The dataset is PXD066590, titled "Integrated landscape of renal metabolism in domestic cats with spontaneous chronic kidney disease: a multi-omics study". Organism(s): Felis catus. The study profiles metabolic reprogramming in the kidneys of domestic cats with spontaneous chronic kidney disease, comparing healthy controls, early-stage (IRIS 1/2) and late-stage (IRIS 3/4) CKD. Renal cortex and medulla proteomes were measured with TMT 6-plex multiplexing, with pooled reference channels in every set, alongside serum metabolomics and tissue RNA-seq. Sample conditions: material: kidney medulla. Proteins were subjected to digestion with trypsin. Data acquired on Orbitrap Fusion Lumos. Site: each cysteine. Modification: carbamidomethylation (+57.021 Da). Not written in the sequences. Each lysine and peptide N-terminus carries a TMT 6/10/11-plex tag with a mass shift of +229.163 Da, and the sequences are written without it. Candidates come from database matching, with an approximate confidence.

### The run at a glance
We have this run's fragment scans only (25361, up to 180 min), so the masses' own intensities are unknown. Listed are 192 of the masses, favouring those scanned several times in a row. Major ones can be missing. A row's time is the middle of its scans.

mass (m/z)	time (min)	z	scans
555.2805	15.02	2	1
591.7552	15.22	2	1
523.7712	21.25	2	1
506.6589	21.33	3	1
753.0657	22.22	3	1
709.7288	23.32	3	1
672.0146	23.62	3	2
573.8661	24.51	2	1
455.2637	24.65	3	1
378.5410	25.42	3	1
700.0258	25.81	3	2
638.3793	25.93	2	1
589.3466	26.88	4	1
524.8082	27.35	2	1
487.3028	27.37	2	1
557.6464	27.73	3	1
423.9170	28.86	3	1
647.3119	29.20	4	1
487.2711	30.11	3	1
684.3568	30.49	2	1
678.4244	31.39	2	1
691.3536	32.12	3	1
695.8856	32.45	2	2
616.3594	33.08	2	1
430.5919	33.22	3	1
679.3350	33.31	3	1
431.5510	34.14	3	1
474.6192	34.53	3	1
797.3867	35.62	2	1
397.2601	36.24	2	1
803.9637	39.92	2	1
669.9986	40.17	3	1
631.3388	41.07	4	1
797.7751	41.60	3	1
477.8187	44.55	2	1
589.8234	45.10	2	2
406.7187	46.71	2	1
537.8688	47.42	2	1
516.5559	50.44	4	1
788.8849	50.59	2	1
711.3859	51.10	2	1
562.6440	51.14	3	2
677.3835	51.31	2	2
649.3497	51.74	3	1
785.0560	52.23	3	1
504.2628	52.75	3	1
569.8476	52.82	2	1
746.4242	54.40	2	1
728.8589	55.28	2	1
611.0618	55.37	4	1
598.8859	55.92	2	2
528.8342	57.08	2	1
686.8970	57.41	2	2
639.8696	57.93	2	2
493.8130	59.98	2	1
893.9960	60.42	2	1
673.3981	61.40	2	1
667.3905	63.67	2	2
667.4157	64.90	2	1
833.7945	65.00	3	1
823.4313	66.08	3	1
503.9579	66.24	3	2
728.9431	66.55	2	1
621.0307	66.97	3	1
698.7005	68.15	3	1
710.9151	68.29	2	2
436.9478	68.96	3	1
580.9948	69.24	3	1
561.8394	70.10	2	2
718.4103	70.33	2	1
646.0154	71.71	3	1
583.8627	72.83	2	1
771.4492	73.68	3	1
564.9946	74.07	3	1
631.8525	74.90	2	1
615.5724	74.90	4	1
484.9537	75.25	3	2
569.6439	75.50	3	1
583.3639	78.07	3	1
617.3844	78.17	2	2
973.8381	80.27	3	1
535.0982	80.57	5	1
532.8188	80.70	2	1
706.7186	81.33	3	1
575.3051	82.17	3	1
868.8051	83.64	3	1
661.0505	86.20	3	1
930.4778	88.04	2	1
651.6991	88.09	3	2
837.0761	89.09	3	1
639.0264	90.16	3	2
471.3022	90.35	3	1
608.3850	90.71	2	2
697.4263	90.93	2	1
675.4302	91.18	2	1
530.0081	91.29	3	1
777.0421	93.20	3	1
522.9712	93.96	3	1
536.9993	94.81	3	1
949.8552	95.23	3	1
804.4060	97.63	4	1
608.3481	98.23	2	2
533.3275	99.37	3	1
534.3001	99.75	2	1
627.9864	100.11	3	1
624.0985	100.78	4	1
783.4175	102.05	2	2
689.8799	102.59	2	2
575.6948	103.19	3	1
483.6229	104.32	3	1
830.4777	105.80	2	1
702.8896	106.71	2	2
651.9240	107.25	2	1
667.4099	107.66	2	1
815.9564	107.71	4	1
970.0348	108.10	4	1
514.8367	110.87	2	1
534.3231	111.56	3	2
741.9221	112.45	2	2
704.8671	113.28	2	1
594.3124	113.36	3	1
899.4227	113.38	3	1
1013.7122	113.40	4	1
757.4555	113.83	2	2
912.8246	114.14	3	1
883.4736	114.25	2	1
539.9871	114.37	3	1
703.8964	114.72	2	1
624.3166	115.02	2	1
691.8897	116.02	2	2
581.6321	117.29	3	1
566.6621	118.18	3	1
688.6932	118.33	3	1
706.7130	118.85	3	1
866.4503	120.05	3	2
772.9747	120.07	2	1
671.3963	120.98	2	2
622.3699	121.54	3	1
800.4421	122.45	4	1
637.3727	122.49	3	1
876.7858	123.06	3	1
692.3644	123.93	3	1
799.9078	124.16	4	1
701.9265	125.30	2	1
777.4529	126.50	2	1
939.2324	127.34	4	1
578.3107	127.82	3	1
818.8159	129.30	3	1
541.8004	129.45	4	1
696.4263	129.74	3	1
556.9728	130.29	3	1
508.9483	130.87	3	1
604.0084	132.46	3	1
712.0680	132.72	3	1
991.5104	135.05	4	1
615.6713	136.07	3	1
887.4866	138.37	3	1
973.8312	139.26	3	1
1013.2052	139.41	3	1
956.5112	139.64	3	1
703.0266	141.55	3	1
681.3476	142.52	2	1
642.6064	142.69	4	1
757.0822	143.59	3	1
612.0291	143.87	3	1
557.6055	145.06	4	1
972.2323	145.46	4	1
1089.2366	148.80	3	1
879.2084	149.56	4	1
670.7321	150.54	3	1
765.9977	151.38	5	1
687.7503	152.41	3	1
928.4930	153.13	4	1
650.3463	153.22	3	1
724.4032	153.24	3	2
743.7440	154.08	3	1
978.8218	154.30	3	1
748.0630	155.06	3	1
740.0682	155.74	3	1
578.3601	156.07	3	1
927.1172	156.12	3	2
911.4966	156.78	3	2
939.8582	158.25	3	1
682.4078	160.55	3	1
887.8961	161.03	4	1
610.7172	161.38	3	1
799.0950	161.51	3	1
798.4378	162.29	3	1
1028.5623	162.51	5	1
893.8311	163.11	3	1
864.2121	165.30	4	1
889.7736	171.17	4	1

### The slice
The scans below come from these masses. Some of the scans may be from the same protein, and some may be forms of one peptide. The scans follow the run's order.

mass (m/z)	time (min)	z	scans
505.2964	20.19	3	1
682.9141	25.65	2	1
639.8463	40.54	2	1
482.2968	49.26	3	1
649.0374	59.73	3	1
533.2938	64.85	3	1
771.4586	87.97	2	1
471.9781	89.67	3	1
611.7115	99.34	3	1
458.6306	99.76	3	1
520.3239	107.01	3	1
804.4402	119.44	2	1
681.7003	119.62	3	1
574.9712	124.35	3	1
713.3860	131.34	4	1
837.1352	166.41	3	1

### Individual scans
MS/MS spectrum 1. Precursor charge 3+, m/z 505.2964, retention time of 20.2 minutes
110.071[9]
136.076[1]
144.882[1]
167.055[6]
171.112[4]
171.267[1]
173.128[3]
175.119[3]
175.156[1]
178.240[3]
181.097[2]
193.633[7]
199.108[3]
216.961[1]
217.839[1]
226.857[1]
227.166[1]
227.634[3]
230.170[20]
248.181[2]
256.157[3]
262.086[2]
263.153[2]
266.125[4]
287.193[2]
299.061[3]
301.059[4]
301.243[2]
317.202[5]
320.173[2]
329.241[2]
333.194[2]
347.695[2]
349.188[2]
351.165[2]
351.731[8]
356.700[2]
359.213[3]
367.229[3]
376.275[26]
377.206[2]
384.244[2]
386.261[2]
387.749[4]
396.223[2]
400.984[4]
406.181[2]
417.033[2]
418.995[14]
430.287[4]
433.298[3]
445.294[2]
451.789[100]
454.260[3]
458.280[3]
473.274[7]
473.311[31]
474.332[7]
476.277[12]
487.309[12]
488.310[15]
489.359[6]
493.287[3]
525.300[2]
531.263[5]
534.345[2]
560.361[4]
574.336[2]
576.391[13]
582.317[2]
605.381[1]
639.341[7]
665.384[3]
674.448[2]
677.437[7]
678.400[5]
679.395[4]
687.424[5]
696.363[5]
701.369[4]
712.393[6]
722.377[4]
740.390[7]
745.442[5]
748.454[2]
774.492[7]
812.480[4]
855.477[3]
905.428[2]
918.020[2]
Fragment matches: 376.28 y_1 +K, 489.36 y_2 +I, 576.39 y_3 +S, 677.44 y_4 +T, 774.49 y_5 +P, 387.75 y_5^2, 367.23 b_1 +H, 454.26 b_2 +S, 227.63 b_2^2, 525.30 b_3 +A, 263.15 b_3^2, 582.32 b_4 +G, 639.34 b_5 +G, 320.17 b_5^2, 740.39 b_6 +T, 722.38 b_6-18, 712.39 a_6, 110.07 Imm-H, 230.17 whole tag
Candidate sequences:
1) HSAGGTPTSIK (0.99)
From: Kallikrein B1 (KLKB1, A0ABI7X684)

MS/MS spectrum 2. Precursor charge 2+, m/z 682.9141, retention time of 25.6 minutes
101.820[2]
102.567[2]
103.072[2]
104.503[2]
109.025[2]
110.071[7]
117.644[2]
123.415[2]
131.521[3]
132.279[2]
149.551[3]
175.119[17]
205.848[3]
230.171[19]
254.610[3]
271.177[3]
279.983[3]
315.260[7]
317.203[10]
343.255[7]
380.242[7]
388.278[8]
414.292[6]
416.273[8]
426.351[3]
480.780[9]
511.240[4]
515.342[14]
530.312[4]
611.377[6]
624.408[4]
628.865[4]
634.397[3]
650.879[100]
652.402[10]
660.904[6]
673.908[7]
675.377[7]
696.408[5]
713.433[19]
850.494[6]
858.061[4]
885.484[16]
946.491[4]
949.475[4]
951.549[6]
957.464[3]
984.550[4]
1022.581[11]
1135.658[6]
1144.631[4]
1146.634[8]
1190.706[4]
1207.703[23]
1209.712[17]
Fragment matches: 175.12 y_1 +R, 713.43 y_7, 850.49 y_8 +H, 951.55 y_9 +T, 1022.58 y_10 +A, 343.26 b_1 +L, 414.29 b_2 +A, 515.34 b_3 +T, 652.40 b_4 +H, 1190.71 b_10, 271.18 y_2-17, 696.41 y_7-17, 634.40 b_4-18, 480.78 b_8-18^2, 530.31 b_9-18^2, 315.26 a_1, 624.41 a_4, 673.91 prec-18^2, 110.07 Imm-H, 230.17 whole tag
Candidate sequences:
1) LATHPAGTVLR (0.99)
From: Ubiquitin-like protein ISG15 (ISG15, B3IX46)

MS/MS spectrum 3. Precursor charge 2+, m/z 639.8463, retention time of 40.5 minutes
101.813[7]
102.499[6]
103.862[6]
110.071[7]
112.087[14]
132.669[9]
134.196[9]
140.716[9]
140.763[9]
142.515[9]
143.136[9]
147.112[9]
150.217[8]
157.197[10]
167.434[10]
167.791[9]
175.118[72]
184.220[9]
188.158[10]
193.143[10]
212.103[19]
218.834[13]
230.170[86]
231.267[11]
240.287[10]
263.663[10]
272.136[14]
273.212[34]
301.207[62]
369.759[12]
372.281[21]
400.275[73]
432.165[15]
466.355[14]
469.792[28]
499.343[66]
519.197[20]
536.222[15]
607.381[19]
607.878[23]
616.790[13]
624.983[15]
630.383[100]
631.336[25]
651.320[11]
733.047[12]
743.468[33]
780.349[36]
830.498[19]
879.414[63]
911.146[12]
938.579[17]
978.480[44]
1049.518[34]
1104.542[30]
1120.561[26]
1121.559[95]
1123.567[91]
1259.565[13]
Fragment matches: 175.12 y_1 +R, 536.22 y_4 +SCN, 780.35 y_6 +MI, 879.41 y_7 +V, 978.48 y_8 +V, 301.21 b_1 +A, 400.28 b_2 +V, 499.34 b_3 +V, 630.38 b_4 +M, 743.47 b_5 +I, 830.50 b_6 +S, 272.14 y_2-17, 432.17 y_3-17, 519.20 y_4-17, 273.21 a_1, 372.28 a_2, 631.34 prec-17^2, 112.09 Imm-R-17, 230.17 whole tag
Candidate sequences:
1) AVVMISCNR (0.99)
From: MRH domain-containing protein (M6PR, A0ABI7ZR65)

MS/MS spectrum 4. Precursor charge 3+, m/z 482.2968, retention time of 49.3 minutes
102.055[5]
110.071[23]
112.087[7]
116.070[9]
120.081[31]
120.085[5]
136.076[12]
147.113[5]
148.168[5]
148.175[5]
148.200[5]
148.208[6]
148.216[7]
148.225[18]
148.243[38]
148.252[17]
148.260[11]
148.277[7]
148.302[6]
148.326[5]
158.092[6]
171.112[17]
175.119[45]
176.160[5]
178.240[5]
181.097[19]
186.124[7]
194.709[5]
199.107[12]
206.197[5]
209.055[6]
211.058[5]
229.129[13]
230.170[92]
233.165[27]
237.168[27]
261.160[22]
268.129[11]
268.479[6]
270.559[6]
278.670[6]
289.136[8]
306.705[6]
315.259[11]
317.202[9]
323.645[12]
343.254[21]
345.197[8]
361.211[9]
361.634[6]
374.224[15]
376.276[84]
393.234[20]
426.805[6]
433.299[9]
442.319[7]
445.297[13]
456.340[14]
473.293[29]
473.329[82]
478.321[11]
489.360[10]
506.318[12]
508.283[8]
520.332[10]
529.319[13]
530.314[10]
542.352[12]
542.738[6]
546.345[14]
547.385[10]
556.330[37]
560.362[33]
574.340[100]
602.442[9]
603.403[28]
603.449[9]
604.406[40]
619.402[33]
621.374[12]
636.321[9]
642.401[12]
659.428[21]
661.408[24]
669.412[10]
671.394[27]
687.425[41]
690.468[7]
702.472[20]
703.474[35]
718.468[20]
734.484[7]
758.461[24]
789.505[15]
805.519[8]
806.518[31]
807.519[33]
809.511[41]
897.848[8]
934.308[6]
Fragment matches: 376.28 y_1 +K, 473.33 y_2 +P, 237.17 y_2^2, 560.36 y_3 +S, 661.41 y_4 +T, 758.46 y_5 +P, 317.20 b_1 +S, 374.22 b_2 +G, 473.29 b_3 +V, 574.34 b_4 +T, 687.43 b_5 +I, 542.35 y_3-18, 556.33 b_4-18, 669.41 b_5-18, 445.30 a_3, 546.35 a_4, 659.43 a_5, 230.17 whole tag
Candidate sequences:
1) SGVTIPTSPK (0.99)
From: Programmed cell death protein 4 (PDCD4, A0ABI7W1L7)

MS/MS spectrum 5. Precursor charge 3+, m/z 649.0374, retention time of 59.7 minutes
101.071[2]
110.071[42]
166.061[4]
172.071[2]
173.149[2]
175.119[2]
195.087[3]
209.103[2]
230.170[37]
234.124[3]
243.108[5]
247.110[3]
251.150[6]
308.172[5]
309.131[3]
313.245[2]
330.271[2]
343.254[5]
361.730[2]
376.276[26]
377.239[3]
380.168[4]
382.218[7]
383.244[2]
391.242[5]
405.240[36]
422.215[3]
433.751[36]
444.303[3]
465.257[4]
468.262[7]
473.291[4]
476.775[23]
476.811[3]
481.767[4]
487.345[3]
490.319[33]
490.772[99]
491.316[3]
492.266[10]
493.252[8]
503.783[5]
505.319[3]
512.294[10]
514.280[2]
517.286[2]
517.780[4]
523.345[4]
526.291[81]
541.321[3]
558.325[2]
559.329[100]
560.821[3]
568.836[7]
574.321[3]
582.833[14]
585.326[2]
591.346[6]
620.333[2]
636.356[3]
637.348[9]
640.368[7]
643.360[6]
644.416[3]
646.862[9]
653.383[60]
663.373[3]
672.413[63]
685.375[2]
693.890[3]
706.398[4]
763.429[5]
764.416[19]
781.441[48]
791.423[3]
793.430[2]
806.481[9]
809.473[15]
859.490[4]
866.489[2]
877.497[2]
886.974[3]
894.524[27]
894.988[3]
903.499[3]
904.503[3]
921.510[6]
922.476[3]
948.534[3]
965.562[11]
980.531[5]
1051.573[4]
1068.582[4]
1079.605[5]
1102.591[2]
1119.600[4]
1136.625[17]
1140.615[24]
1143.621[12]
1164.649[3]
Fragment matches: 376.28 y_1 +K, 490.32 y_2 +N, 653.38 y_3 +Y, 781.44 y_4 +Q, 894.52 y_5 +L, 965.56 y_6 +A, 1079.61 y_7 +N, 1136.63 y_8 +G, 637.35 y_9^2 +H, 693.89 y_10^2 +I, 343.25 b_1 +L, 444.30 b_2 +T, 559.33 b_3 +D, 672.41 b_4 +I, 809.47 b_5 +H, 405.24 b_5^2, 866.49 b_6 +G, 433.75 b_6^2, 980.53 b_7 +N, 490.77 b_7^2, 1051.57 b_8 +A, 526.29 b_8^2, 1164.65 b_9 +L, 582.83 b_9^2, 646.86 b_10^2 +Q, 473.29 y_2-17, 636.36 y_3-17, 763.43 y_4-18, 764.42 y_4-17, 877.50 y_5-17, 948.53 y_6-17, 1119.60 y_8-17, 685.38 y_10-17^2, 541.32 b_3-18, 481.77 b_7-18^2, 517.29 b_8-18^2, 517.78 b_8-17^2, 574.32 b_9-17^2, 644.42 a_4, 643.36 prec-17^3, 172.07 internal-GN, 195.09 internal-HG, 243.11 internal-GNA, 251.15 internal-IH, 308.17 internal-IHG, 309.13 internal-HGN, 380.17 internal-HGNA, 422.22 internal-IHGN, 101.07 Imm-Q, 110.07 Imm-H, 230.17 whole tag
Candidate sequences:
1) LTDIHGNALQYNK (0.99)
From: 3'(2'),5'-bisphosphate nucleotidase 1 (BPNT1, A0ABI7W311)
Probably mixed in: FDTISEK, charge 2, m/z 649.37; its peaks: 492.27 b_2, 505.32 y_2, 706.40 b_4, 793.43 b_5, 806.48 y_5, 921.51 y_6, 922.48 b_6

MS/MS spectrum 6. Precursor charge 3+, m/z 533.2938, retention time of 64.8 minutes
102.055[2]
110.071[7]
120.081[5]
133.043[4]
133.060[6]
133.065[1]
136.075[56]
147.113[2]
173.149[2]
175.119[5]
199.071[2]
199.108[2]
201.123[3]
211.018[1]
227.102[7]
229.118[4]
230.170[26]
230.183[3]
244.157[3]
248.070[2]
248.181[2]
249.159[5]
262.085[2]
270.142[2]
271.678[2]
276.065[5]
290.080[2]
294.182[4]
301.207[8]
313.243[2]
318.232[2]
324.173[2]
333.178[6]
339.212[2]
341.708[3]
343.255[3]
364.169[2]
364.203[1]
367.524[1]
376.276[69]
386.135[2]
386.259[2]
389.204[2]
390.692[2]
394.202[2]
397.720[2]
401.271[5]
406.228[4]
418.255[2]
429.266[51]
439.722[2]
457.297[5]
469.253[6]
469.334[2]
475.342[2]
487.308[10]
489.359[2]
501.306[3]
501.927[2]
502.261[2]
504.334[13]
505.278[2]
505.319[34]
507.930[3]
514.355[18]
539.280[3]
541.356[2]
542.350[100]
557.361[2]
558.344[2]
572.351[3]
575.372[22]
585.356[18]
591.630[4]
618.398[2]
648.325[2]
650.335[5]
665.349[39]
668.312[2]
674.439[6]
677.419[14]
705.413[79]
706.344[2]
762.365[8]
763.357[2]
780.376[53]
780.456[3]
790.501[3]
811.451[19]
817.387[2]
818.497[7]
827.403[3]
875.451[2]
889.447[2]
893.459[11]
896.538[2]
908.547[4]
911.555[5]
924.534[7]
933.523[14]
Fragment matches: 376.28 y_1 +K, 505.32 y_2 +E, 665.35 y_3 +C, 333.18 y_3^2, 780.38 y_4 +D, 390.69 y_4^2, 893.46 y_5 +I, 301.21 b_1 +A, 429.27 b_2 +Q, 542.35 b_3 +L, 705.41 b_4 +Y, 818.50 b_5 +I, 933.52 b_6 +D, 487.31 y_2-18, 244.16 y_2-18^2, 648.33 y_3-17, 324.17 y_3-18^2, 762.37 y_4-18, 763.36 y_4-17, 875.45 y_5-18, 401.27 a_2, 514.36 a_3, 677.42 a_4, 790.50 a_5, 201.12 internal-ID-28, 229.12 internal-ID, 248.07 internal-DC-28, 262.09 internal-CE-28, 276.07 internal-DC, 290.08 internal-CE, 102.06 Imm-E, 133.04 Imm-C(cam), 136.08 Imm-Y, 230.17 whole tag
Candidate sequences:
1) AQLYIDCEK (0.99)
From: Thrombospondin 1 (THBS1, A0ABI7YQD1)

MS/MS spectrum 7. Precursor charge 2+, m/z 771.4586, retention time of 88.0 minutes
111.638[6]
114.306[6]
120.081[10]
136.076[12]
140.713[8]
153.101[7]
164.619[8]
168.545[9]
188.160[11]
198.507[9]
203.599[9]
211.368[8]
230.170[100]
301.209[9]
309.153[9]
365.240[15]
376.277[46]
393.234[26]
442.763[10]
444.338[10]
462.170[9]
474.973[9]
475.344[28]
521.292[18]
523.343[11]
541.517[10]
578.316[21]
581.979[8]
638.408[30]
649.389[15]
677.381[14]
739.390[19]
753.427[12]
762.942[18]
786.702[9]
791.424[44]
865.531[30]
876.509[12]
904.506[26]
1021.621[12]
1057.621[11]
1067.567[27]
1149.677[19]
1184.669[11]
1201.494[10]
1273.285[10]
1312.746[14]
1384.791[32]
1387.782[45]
Fragment matches: 376.28 y_1 +K, 475.34 y_2 +V, 638.41 y_3 +Y, 865.53 y_5 +NL, 1021.62 y_7 +GV, 1149.68 y_8 +Q, 393.23 b_1 +Y, 521.29 b_2 +Q, 578.32 b_3 +G, 677.38 b_4 +V, 791.42 b_5 +N, 904.51 b_6 +L, 1067.57 b_7 +Y, 365.24 a_1, 649.39 a_4, 876.51 a_6, 762.94 prec-17^2, 136.08 Imm-Y, 230.17 whole tag
Candidate sequences:
1) YQGVNLYVK (0.99)
From: Polyadenylate-binding protein (PABPC1, A0ABI7ZEA1)

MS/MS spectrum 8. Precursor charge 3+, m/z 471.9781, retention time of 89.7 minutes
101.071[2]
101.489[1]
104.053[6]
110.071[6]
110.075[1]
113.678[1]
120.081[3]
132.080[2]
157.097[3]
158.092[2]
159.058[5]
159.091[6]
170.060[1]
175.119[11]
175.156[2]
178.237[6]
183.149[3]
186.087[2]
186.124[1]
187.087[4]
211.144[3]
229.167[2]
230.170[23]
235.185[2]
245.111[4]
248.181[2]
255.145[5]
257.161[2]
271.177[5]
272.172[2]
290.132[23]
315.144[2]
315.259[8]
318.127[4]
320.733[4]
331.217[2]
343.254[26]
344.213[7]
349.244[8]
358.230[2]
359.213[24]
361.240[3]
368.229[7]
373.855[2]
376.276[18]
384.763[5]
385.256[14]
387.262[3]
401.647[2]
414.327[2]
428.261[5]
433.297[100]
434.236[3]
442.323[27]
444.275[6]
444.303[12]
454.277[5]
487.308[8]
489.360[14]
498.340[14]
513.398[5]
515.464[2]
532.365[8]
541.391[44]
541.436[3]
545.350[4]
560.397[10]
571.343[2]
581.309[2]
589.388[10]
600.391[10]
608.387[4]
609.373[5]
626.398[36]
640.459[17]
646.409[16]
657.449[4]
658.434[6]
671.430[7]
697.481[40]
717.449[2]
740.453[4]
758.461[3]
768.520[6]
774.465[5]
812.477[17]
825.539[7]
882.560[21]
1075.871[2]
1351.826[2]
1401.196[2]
Fragment matches: 376.28 y_1 +K, 433.30 y_2 +G, 532.37 y_3 +V, 589.39 y_4 +G, 646.41 y_5 +G, 717.45 y_6 +A, 774.47 y_7 +G, 343.25 b_1 +L, 442.32 b_2 +V, 541.39 b_3 +V, 640.46 b_4 +V, 697.48 b_5 +G, 768.52 b_6 +A, 825.54 b_7 +G, 882.56 b_8 +G, 315.26 a_1, 414.33 a_2, 513.40 a_3, 157.10 internal-VG, 186.09 internal-GAG, 230.17 whole tag
Candidate sequences:
1) LVVVGAGGVGK (0.99)
From: KRAS proto-oncogene, GTPase (KRAS, A0ABI7XVY9)

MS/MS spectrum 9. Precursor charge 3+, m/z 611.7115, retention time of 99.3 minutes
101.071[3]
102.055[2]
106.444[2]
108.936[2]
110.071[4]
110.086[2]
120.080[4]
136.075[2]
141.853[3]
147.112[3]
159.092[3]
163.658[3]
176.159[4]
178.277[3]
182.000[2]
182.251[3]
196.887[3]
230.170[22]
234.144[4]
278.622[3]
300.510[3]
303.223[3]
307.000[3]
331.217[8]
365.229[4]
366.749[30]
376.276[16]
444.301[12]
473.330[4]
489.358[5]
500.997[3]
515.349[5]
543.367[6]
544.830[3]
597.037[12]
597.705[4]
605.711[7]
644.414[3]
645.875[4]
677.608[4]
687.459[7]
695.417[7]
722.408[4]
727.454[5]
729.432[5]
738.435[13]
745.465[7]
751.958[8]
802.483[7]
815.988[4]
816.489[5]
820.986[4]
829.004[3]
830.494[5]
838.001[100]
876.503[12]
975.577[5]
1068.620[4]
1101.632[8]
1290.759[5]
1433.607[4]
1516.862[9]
Fragment matches: 376.28 y_1 +K, 366.75 y_4^2 +SIR, 975.58 y_6 +QD, 544.83 y_7^2 +L, 1290.76 y_9 +TT, 645.88 y_9^2, 695.42 y_10^2 +V, 751.96 y_11^2 +I, 331.22 b_1 +T, 444.30 b_2 +I, 543.37 b_3 +V, 644.41 b_4 +T, 745.47 b_5 +T, 1101.63 b_8 +LQD, 729.43 b_11^2 +SIR, 515.35 y_2-17, 830.49 y_5-17, 727.45 b_5-18, 303.22 a_1, 605.71 prec-18^3, 101.07 Imm-Q, 230.17 whole tag
Candidate sequences:
1) TIVTTLQDSIRK (0.99)
From: Thrombospondin 1 (THBS1, A0ABI7YQD1)

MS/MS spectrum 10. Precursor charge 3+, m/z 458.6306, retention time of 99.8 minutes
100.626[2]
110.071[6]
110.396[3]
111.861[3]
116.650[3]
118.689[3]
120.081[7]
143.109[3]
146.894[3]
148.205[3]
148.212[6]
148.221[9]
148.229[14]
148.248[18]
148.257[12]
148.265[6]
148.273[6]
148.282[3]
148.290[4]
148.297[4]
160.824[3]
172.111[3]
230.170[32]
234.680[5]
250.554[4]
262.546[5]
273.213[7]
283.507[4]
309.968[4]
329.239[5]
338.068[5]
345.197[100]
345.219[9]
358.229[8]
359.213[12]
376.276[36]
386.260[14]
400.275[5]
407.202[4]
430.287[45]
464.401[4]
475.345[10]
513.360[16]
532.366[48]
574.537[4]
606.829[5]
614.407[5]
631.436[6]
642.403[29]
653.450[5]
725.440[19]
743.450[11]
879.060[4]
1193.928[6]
Fragment matches: 376.28 y_1 +K, 475.35 y_2 +V, 532.37 y_3 +G, 631.44 y_4 +V, 400.28 b_2 +LG, 513.36 b_3 +L, 642.40 b_4 +E, 743.45 b_5 +T, 614.41 y_4-17, 358.23 y_5-17^2, 725.44 b_5-18, 230.17 whole tag
Candidate sequences:
1) LGLETVGVK (0.99)
From: Thioredoxin reductase 1, cytoplasmic (TXNRD1, A0ABI7XWG7)

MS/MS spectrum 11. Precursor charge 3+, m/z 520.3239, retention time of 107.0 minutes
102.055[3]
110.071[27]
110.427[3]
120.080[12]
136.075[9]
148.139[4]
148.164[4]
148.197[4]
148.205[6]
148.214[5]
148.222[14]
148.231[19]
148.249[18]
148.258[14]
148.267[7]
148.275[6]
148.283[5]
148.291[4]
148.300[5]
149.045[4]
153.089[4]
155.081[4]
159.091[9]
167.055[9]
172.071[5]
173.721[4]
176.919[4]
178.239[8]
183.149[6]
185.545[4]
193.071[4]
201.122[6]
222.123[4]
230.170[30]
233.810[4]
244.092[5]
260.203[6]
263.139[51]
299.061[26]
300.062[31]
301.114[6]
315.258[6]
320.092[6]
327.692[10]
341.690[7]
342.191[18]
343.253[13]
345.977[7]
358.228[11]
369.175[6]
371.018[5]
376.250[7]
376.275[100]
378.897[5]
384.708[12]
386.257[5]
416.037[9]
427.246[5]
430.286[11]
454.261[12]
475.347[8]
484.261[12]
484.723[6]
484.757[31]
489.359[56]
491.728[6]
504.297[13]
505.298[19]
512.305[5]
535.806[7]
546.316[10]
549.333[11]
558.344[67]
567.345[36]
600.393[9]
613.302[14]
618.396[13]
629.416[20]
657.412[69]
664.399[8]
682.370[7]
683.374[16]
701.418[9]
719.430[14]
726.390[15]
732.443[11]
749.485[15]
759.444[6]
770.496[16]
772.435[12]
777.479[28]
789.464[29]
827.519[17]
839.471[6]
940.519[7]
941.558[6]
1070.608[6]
Fragment matches: 376.28 y_1 +K, 489.36 y_2 +I, 618.40 y_3 +E, 732.44 y_4 +N, 789.46 y_5 +G, 343.25 b_1 +I, 430.29 b_2 +S, 558.34 b_3 +Q, 657.41 b_4 +V, 770.50 b_5 +L, 827.52 b_6 +G, 941.56 b_7 +N, 1070.61 b_8 +E, 600.39 y_3-18, 772.44 y_5-17, 315.26 a_1, 629.42 a_4, 301.11 internal-GNE, 102.06 Imm-E, 230.17 whole tag
Candidate sequences:
1) ISQVLGNEIK (0.99)
From: Tumor protein p53-inducible protein 11 (TP53I11, A0ABI7Y6M2)
Probably mixed in: QFITILEATHR, charge 3, m/z 519.97; its peaks: 484.26 y_4, 505.30 b_2, 613.30 y_5, 719.43 b_4, 726.39 y_6, 839.47 y_7, 940.52 y_8

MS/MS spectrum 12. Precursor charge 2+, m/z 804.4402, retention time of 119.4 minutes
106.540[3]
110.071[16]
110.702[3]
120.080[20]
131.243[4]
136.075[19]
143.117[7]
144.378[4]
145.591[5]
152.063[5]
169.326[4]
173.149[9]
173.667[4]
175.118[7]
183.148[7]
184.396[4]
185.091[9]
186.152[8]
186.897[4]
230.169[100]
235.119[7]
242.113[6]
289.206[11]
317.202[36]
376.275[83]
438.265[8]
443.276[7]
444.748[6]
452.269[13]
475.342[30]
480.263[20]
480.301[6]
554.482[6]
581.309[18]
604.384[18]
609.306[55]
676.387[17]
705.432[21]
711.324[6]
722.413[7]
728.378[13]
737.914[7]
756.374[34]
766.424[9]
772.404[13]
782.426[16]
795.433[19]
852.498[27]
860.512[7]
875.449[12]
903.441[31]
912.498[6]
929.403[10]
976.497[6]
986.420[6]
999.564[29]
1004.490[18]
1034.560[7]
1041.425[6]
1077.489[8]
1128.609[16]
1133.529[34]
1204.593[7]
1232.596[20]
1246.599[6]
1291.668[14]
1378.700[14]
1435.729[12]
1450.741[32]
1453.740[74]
Fragment matches: 376.28 y_1 +K, 475.34 y_2 +V, 604.38 y_3 +E, 705.43 y_4 +T, 852.50 y_5 +F, 999.56 y_6 +F, 1128.61 y_7 +E, 1291.67 y_8 +Y, 317.20 b_1 +S, 480.26 b_2 +Y, 609.31 b_3 +E, 756.37 b_4 +F, 903.44 b_5 +F, 1004.49 b_6 +T, 1133.53 b_7 +E, 1232.60 b_8 +V, 289.21 a_1, 452.27 a_2, 581.31 a_3, 728.38 a_4, 875.45 a_5, 976.50 a_6, 795.43 prec-18^2, 120.08 Imm-F, 136.08 Imm-Y, 230.17 whole tag
Candidate sequences:
1) SYEFFTEVK (0.99)
From: Aldehyde dehydrogenase domain-containing protein (ALDH8A1, A0ABI7X8L8)

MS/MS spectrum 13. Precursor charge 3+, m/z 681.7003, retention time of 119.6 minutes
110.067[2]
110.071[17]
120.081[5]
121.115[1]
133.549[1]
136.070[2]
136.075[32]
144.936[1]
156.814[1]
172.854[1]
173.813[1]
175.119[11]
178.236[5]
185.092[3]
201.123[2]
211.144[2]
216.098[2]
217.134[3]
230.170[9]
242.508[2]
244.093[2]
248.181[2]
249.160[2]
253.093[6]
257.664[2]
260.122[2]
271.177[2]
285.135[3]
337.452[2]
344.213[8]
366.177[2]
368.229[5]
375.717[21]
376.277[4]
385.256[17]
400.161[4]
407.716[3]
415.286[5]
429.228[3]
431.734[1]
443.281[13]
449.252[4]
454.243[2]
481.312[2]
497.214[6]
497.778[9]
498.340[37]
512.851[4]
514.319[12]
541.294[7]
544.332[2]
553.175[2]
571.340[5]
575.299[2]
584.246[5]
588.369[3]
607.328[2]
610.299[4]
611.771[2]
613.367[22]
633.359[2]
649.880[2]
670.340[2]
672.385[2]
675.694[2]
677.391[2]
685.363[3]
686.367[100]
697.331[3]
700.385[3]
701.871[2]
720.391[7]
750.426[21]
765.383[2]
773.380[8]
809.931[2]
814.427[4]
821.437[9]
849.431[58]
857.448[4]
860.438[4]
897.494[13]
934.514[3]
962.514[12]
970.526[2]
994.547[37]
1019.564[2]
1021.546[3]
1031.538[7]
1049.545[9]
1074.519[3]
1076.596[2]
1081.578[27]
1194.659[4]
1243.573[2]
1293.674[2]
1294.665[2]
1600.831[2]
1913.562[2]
Fragment matches: 175.12 y_1 +R, 385.26 y_3 +PL, 498.34 y_4 +I, 613.37 y_5 +D, 750.43 y_6 +H, 375.72 y_6^2, 897.49 y_7 +F, 449.25 y_7^2, 994.55 y_8 +P, 497.78 y_8^2, 1081.58 y_9 +S, 541.29 y_9^2, 1194.66 y_10 +I, 344.21 b_1 +N, 443.28 b_2 +V, 514.32 b_3 +A, 571.34 b_4 +G, 686.37 b_5 +D, 849.43 b_6 +Y, 962.51 b_7 +I, 1049.55 b_8 +S, 1293.67 b_10 +PF, 773.38 b_12^2 +HD, 271.18 y_2-17, 368.23 y_3-17, 481.31 y_4-17, 1031.54 b_8-18, 415.29 a_2, 821.44 a_6, 934.51 a_7, 1021.55 a_8, 675.69 prec-18^3, 185.09 internal-SP, 201.12 internal-IS, 211.14 internal-IP, 244.09 internal-AGD, 253.09 internal-HD, 285.14 internal-FH, 366.18 internal-HDI, 400.16 internal-FHD, 497.21 internal-PFHD, 610.30 internal-PFHDI, 110.07 Imm-H, 120.08 Imm-F, 136.08 Imm-Y, 230.17 whole tag
Candidate sequences:
1) NVAGDYISPFHDIPLR (0.99)
From: inorganic diphosphatase (PPA2, A0ABI7ZF46)

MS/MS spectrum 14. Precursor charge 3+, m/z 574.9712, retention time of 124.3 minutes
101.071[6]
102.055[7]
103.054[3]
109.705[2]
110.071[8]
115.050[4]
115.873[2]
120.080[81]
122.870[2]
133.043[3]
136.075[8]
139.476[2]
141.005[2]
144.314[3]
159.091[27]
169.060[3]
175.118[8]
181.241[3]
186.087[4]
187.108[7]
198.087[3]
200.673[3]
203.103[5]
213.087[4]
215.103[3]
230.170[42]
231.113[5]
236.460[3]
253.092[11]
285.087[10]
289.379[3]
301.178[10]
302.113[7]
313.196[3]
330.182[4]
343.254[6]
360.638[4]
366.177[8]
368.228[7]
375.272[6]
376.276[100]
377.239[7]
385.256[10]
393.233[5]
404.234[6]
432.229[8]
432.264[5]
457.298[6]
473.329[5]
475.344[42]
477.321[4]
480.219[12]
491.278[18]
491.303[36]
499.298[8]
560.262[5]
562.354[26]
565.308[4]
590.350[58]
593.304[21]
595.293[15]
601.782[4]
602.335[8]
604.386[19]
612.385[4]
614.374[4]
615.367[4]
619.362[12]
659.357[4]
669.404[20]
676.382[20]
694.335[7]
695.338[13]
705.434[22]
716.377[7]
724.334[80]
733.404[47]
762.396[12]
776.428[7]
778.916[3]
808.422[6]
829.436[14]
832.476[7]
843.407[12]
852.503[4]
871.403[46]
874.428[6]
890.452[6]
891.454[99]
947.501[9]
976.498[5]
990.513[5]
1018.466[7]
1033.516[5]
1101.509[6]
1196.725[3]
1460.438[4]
Against scan 12, the neutral mass is about 115.03 Da heavier. Shared peaks include that scan's y_1, y_2, y_3, y_4 and y_5. Moved by the same mass: scan 12's b_1 to 432.23 (b_2 here), b_2 to 595.29 (b_3 here), b_3 to 724.33 (b_4 here), b_4 to 871.40 (b_5 here), b_5 to 1018.47 (b_6 here).
Fragment matches: 376.28 y_1 +K, 475.34 y_2 +V, 604.39 y_3 +E, 705.43 y_4 +T, 852.50 y_5 +F, 432.23 b_2 +DS, 595.29 b_3 +Y, 724.33 b_4 +E, 871.40 b_5 +F, 1018.47 b_6 +F, 491.28 y_6-18^2, 1101.51 b_7-18, 404.23 a_2, 843.41 a_5, 102.06 Imm-E, 120.08 Imm-F, 136.08 Imm-Y, 230.17 whole tag
Candidate sequences:
1) DSYEFFTEVK (0.99)
From: Aldehyde dehydrogenase domain-containing protein (ALDH8A1, A0ABI7X8L8)

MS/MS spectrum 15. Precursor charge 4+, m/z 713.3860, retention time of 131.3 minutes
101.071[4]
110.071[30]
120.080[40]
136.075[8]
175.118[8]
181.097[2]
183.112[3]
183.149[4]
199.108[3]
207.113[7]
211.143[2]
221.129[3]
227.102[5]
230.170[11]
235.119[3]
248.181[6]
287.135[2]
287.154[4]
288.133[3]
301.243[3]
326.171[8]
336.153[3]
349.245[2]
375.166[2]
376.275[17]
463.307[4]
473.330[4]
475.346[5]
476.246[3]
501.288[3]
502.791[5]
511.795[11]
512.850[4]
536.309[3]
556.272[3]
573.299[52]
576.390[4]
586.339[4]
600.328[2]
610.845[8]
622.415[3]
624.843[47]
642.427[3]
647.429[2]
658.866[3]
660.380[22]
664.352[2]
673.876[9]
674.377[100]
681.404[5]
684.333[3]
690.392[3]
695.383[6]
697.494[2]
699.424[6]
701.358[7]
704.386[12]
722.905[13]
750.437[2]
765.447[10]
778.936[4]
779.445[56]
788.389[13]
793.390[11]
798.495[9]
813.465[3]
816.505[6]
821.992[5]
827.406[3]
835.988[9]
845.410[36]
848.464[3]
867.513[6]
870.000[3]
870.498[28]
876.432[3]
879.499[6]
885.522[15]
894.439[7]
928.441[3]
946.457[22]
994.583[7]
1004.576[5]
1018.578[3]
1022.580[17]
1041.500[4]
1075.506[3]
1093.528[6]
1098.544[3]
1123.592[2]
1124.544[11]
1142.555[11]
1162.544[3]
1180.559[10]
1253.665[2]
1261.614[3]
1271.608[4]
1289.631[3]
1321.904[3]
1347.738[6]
Fragment matches: 175.12 y_1 +R, 476.25 y_4 +TAE, 573.30 y_5 +P, 287.15 y_5^2, 701.36 y_6 +Q, 788.39 y_7 +S, 845.41 y_8 +G, 946.46 y_9 +T, 1093.53 y_10 +F, 1180.56 y_11 +S, 586.34 b_4, 699.42 b_5 +L, 798.50 b_6 +V, 885.52 b_7 +S, 1022.58 b_8 +H, 511.80 b_8^2, 624.84 b_10^2 +PE, 1347.74 b_11 +V, 674.38 b_11^2, 722.91 b_12^2 +P, 779.45 b_13^2 +L, 835.99 b_14^2 +I, 879.50 b_15^2 +S, 287.14 y_2-17, 556.27 y_5-17, 684.33 y_6-17, 827.41 y_8-18, 928.44 y_9-18, 1075.51 y_10-18, 1162.54 y_11-18, 867.51 b_7-18, 1004.58 b_8-18, 502.79 b_8-18^2, 870.50 b_15-18^2, 301.24 a_1, 994.58 a_8, 181.10 internal-PT-18, 183.15 internal-PL-28, 199.11 internal-PT, 211.14 internal-PL, 227.10 internal-PE, 235.12 internal-HP, 326.17 internal-PEV, 336.15 internal-SFT, 536.31 internal-PEVPL, 101.07 Imm-Q, 110.07 Imm-H, 120.08 Imm-F, 230.17 whole tag
Candidate sequences:
1) VGEALVSHPEVPLISFTGSQPTAER (0.99)
From: Aldehyde dehydrogenase domain-containing protein (ALDH8A1, A0ABI7X8L8)

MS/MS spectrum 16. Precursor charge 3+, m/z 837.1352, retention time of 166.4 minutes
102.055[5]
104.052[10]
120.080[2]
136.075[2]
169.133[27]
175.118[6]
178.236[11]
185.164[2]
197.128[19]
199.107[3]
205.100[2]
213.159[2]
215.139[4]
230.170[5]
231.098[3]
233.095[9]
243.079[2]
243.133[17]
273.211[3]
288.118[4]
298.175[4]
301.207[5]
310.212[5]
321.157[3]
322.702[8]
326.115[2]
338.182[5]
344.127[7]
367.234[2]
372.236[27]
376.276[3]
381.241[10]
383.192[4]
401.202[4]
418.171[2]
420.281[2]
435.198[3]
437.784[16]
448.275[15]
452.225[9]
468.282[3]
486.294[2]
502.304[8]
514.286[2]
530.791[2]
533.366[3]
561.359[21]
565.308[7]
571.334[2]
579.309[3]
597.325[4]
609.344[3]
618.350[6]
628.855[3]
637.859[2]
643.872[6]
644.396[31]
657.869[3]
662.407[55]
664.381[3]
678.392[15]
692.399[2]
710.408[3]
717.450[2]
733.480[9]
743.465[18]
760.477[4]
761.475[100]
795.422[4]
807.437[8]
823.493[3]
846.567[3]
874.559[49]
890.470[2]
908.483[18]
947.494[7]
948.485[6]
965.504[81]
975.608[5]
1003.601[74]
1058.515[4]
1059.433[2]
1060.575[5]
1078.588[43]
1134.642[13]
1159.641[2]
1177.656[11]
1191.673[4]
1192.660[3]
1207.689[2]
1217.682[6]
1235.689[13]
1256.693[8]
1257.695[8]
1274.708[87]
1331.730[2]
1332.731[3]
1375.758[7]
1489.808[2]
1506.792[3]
Fragment matches: 175.12 y_1 +R, 338.18 y_2 +Y, 452.23 y_3 +N, 565.31 y_4 +I, 678.39 y_5 +I, 807.44 y_6 +E, 908.48 y_7 +T, 965.50 y_8 +G, 1078.59 y_9 +L, 1177.66 y_10 +V, 1274.71 y_11 +P, 637.86 y_11^2, 1375.76 y_12 +T, 1506.79 y_13 +M, 301.21 b_1 +A, 448.28 b_2 +F, 561.36 b_3 +I, 662.41 b_4 +T, 761.48 b_5 +V, 874.56 b_6 +L, 1003.60 b_7 +E, 1134.64 b_8 +M, 1235.69 b_9 +T, 1332.73 b_10 +P, 321.16 y_2-17, 435.20 y_3-17, 890.47 y_7-18, 947.49 y_8-18, 948.49 y_8-17, 1060.58 y_9-18, 530.79 y_9-18^2, 1159.64 y_10-18, 1256.69 y_11-18, 628.86 y_11-18^2, 644.40 b_4-18, 743.47 b_5-18, 1217.68 b_9-18, 273.21 a_1, 420.28 a_2, 533.37 a_3, 733.48 a_5, 846.57 a_6, 975.61 a_7, 1207.69 a_9, 169.13 internal-PV-28, 185.16 internal-VL-28, 197.13 internal-PV, 199.11 internal-TP, 205.10 internal-MT-28, 213.16 internal-VL, 215.14 internal-IT, 231.10 internal-TE, 233.10 internal-MT, 243.13 internal-LE, 288.12 internal-GTE, 298.18 internal-TPV, 310.21 internal-PVL, 367.23 internal-PVLG, 401.20 internal-LGTE, 468.28 internal-PVLGT, 597.33 internal-PVLGTE, 102.06 Imm-E, 104.05 Imm-M, 120.08 Imm-F, 136.08 Imm-Y, 230.17 whole tag, 1257.70 y_11-18+i
Candidate sequences:
1) AFITVLEMTPVLGTEIINYR (0.99)
From: MoaB/Mog domain-containing protein (GPHN, A0ABI8A6I7)

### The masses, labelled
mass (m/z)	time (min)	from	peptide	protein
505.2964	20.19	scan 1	HSAGGTPTSIK	KLKB1
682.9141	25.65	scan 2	LATHPAGTVLR	ISG15
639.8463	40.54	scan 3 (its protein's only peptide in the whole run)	AVVMISCNR	M6PR (rests on one peptide)
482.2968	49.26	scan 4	SGVTIPTSPK	PDCD4
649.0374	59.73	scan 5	LTDIHGNALQYNK	BPNT1
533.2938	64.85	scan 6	AQLYIDCEK	THBS1
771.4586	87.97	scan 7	YQGVNLYVK	PABPC1
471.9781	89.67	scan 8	LVVVGAGGVGK	KRAS
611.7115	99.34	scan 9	TIVTTLQDSIRK	THBS1
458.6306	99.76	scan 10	LGLETVGVK	TXNRD1
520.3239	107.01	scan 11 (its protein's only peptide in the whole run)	ISQVLGNEIK	TP53I11 (rests on one peptide)
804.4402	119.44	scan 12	SYEFFTEVK	ALDH8A1
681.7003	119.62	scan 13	NVAGDYISPFHDIPLR	PPA2
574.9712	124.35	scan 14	DSYEFFTEVK	ALDH8A1
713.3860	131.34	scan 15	VGEALVSHPEVPLISFTGSQPTAER	ALDH8A1
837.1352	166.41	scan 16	AFITVLEMTPVLGTEIINYR	GPHN

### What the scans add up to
- Scans 6 and 9: 2 peptides of Thrombospondin 1 (THBS1, A0ABI7YQD1). These scans cover residues 165-173 and 289-300 of its 1170 residues.
- Scans 12, 14 and 15: 3 peptides of Aldehyde dehydrogenase domain-containing protein (ALDH8A1, A0ABI7X8L8). These scans cover residues 245-269 and 503-512 of its 518 residues.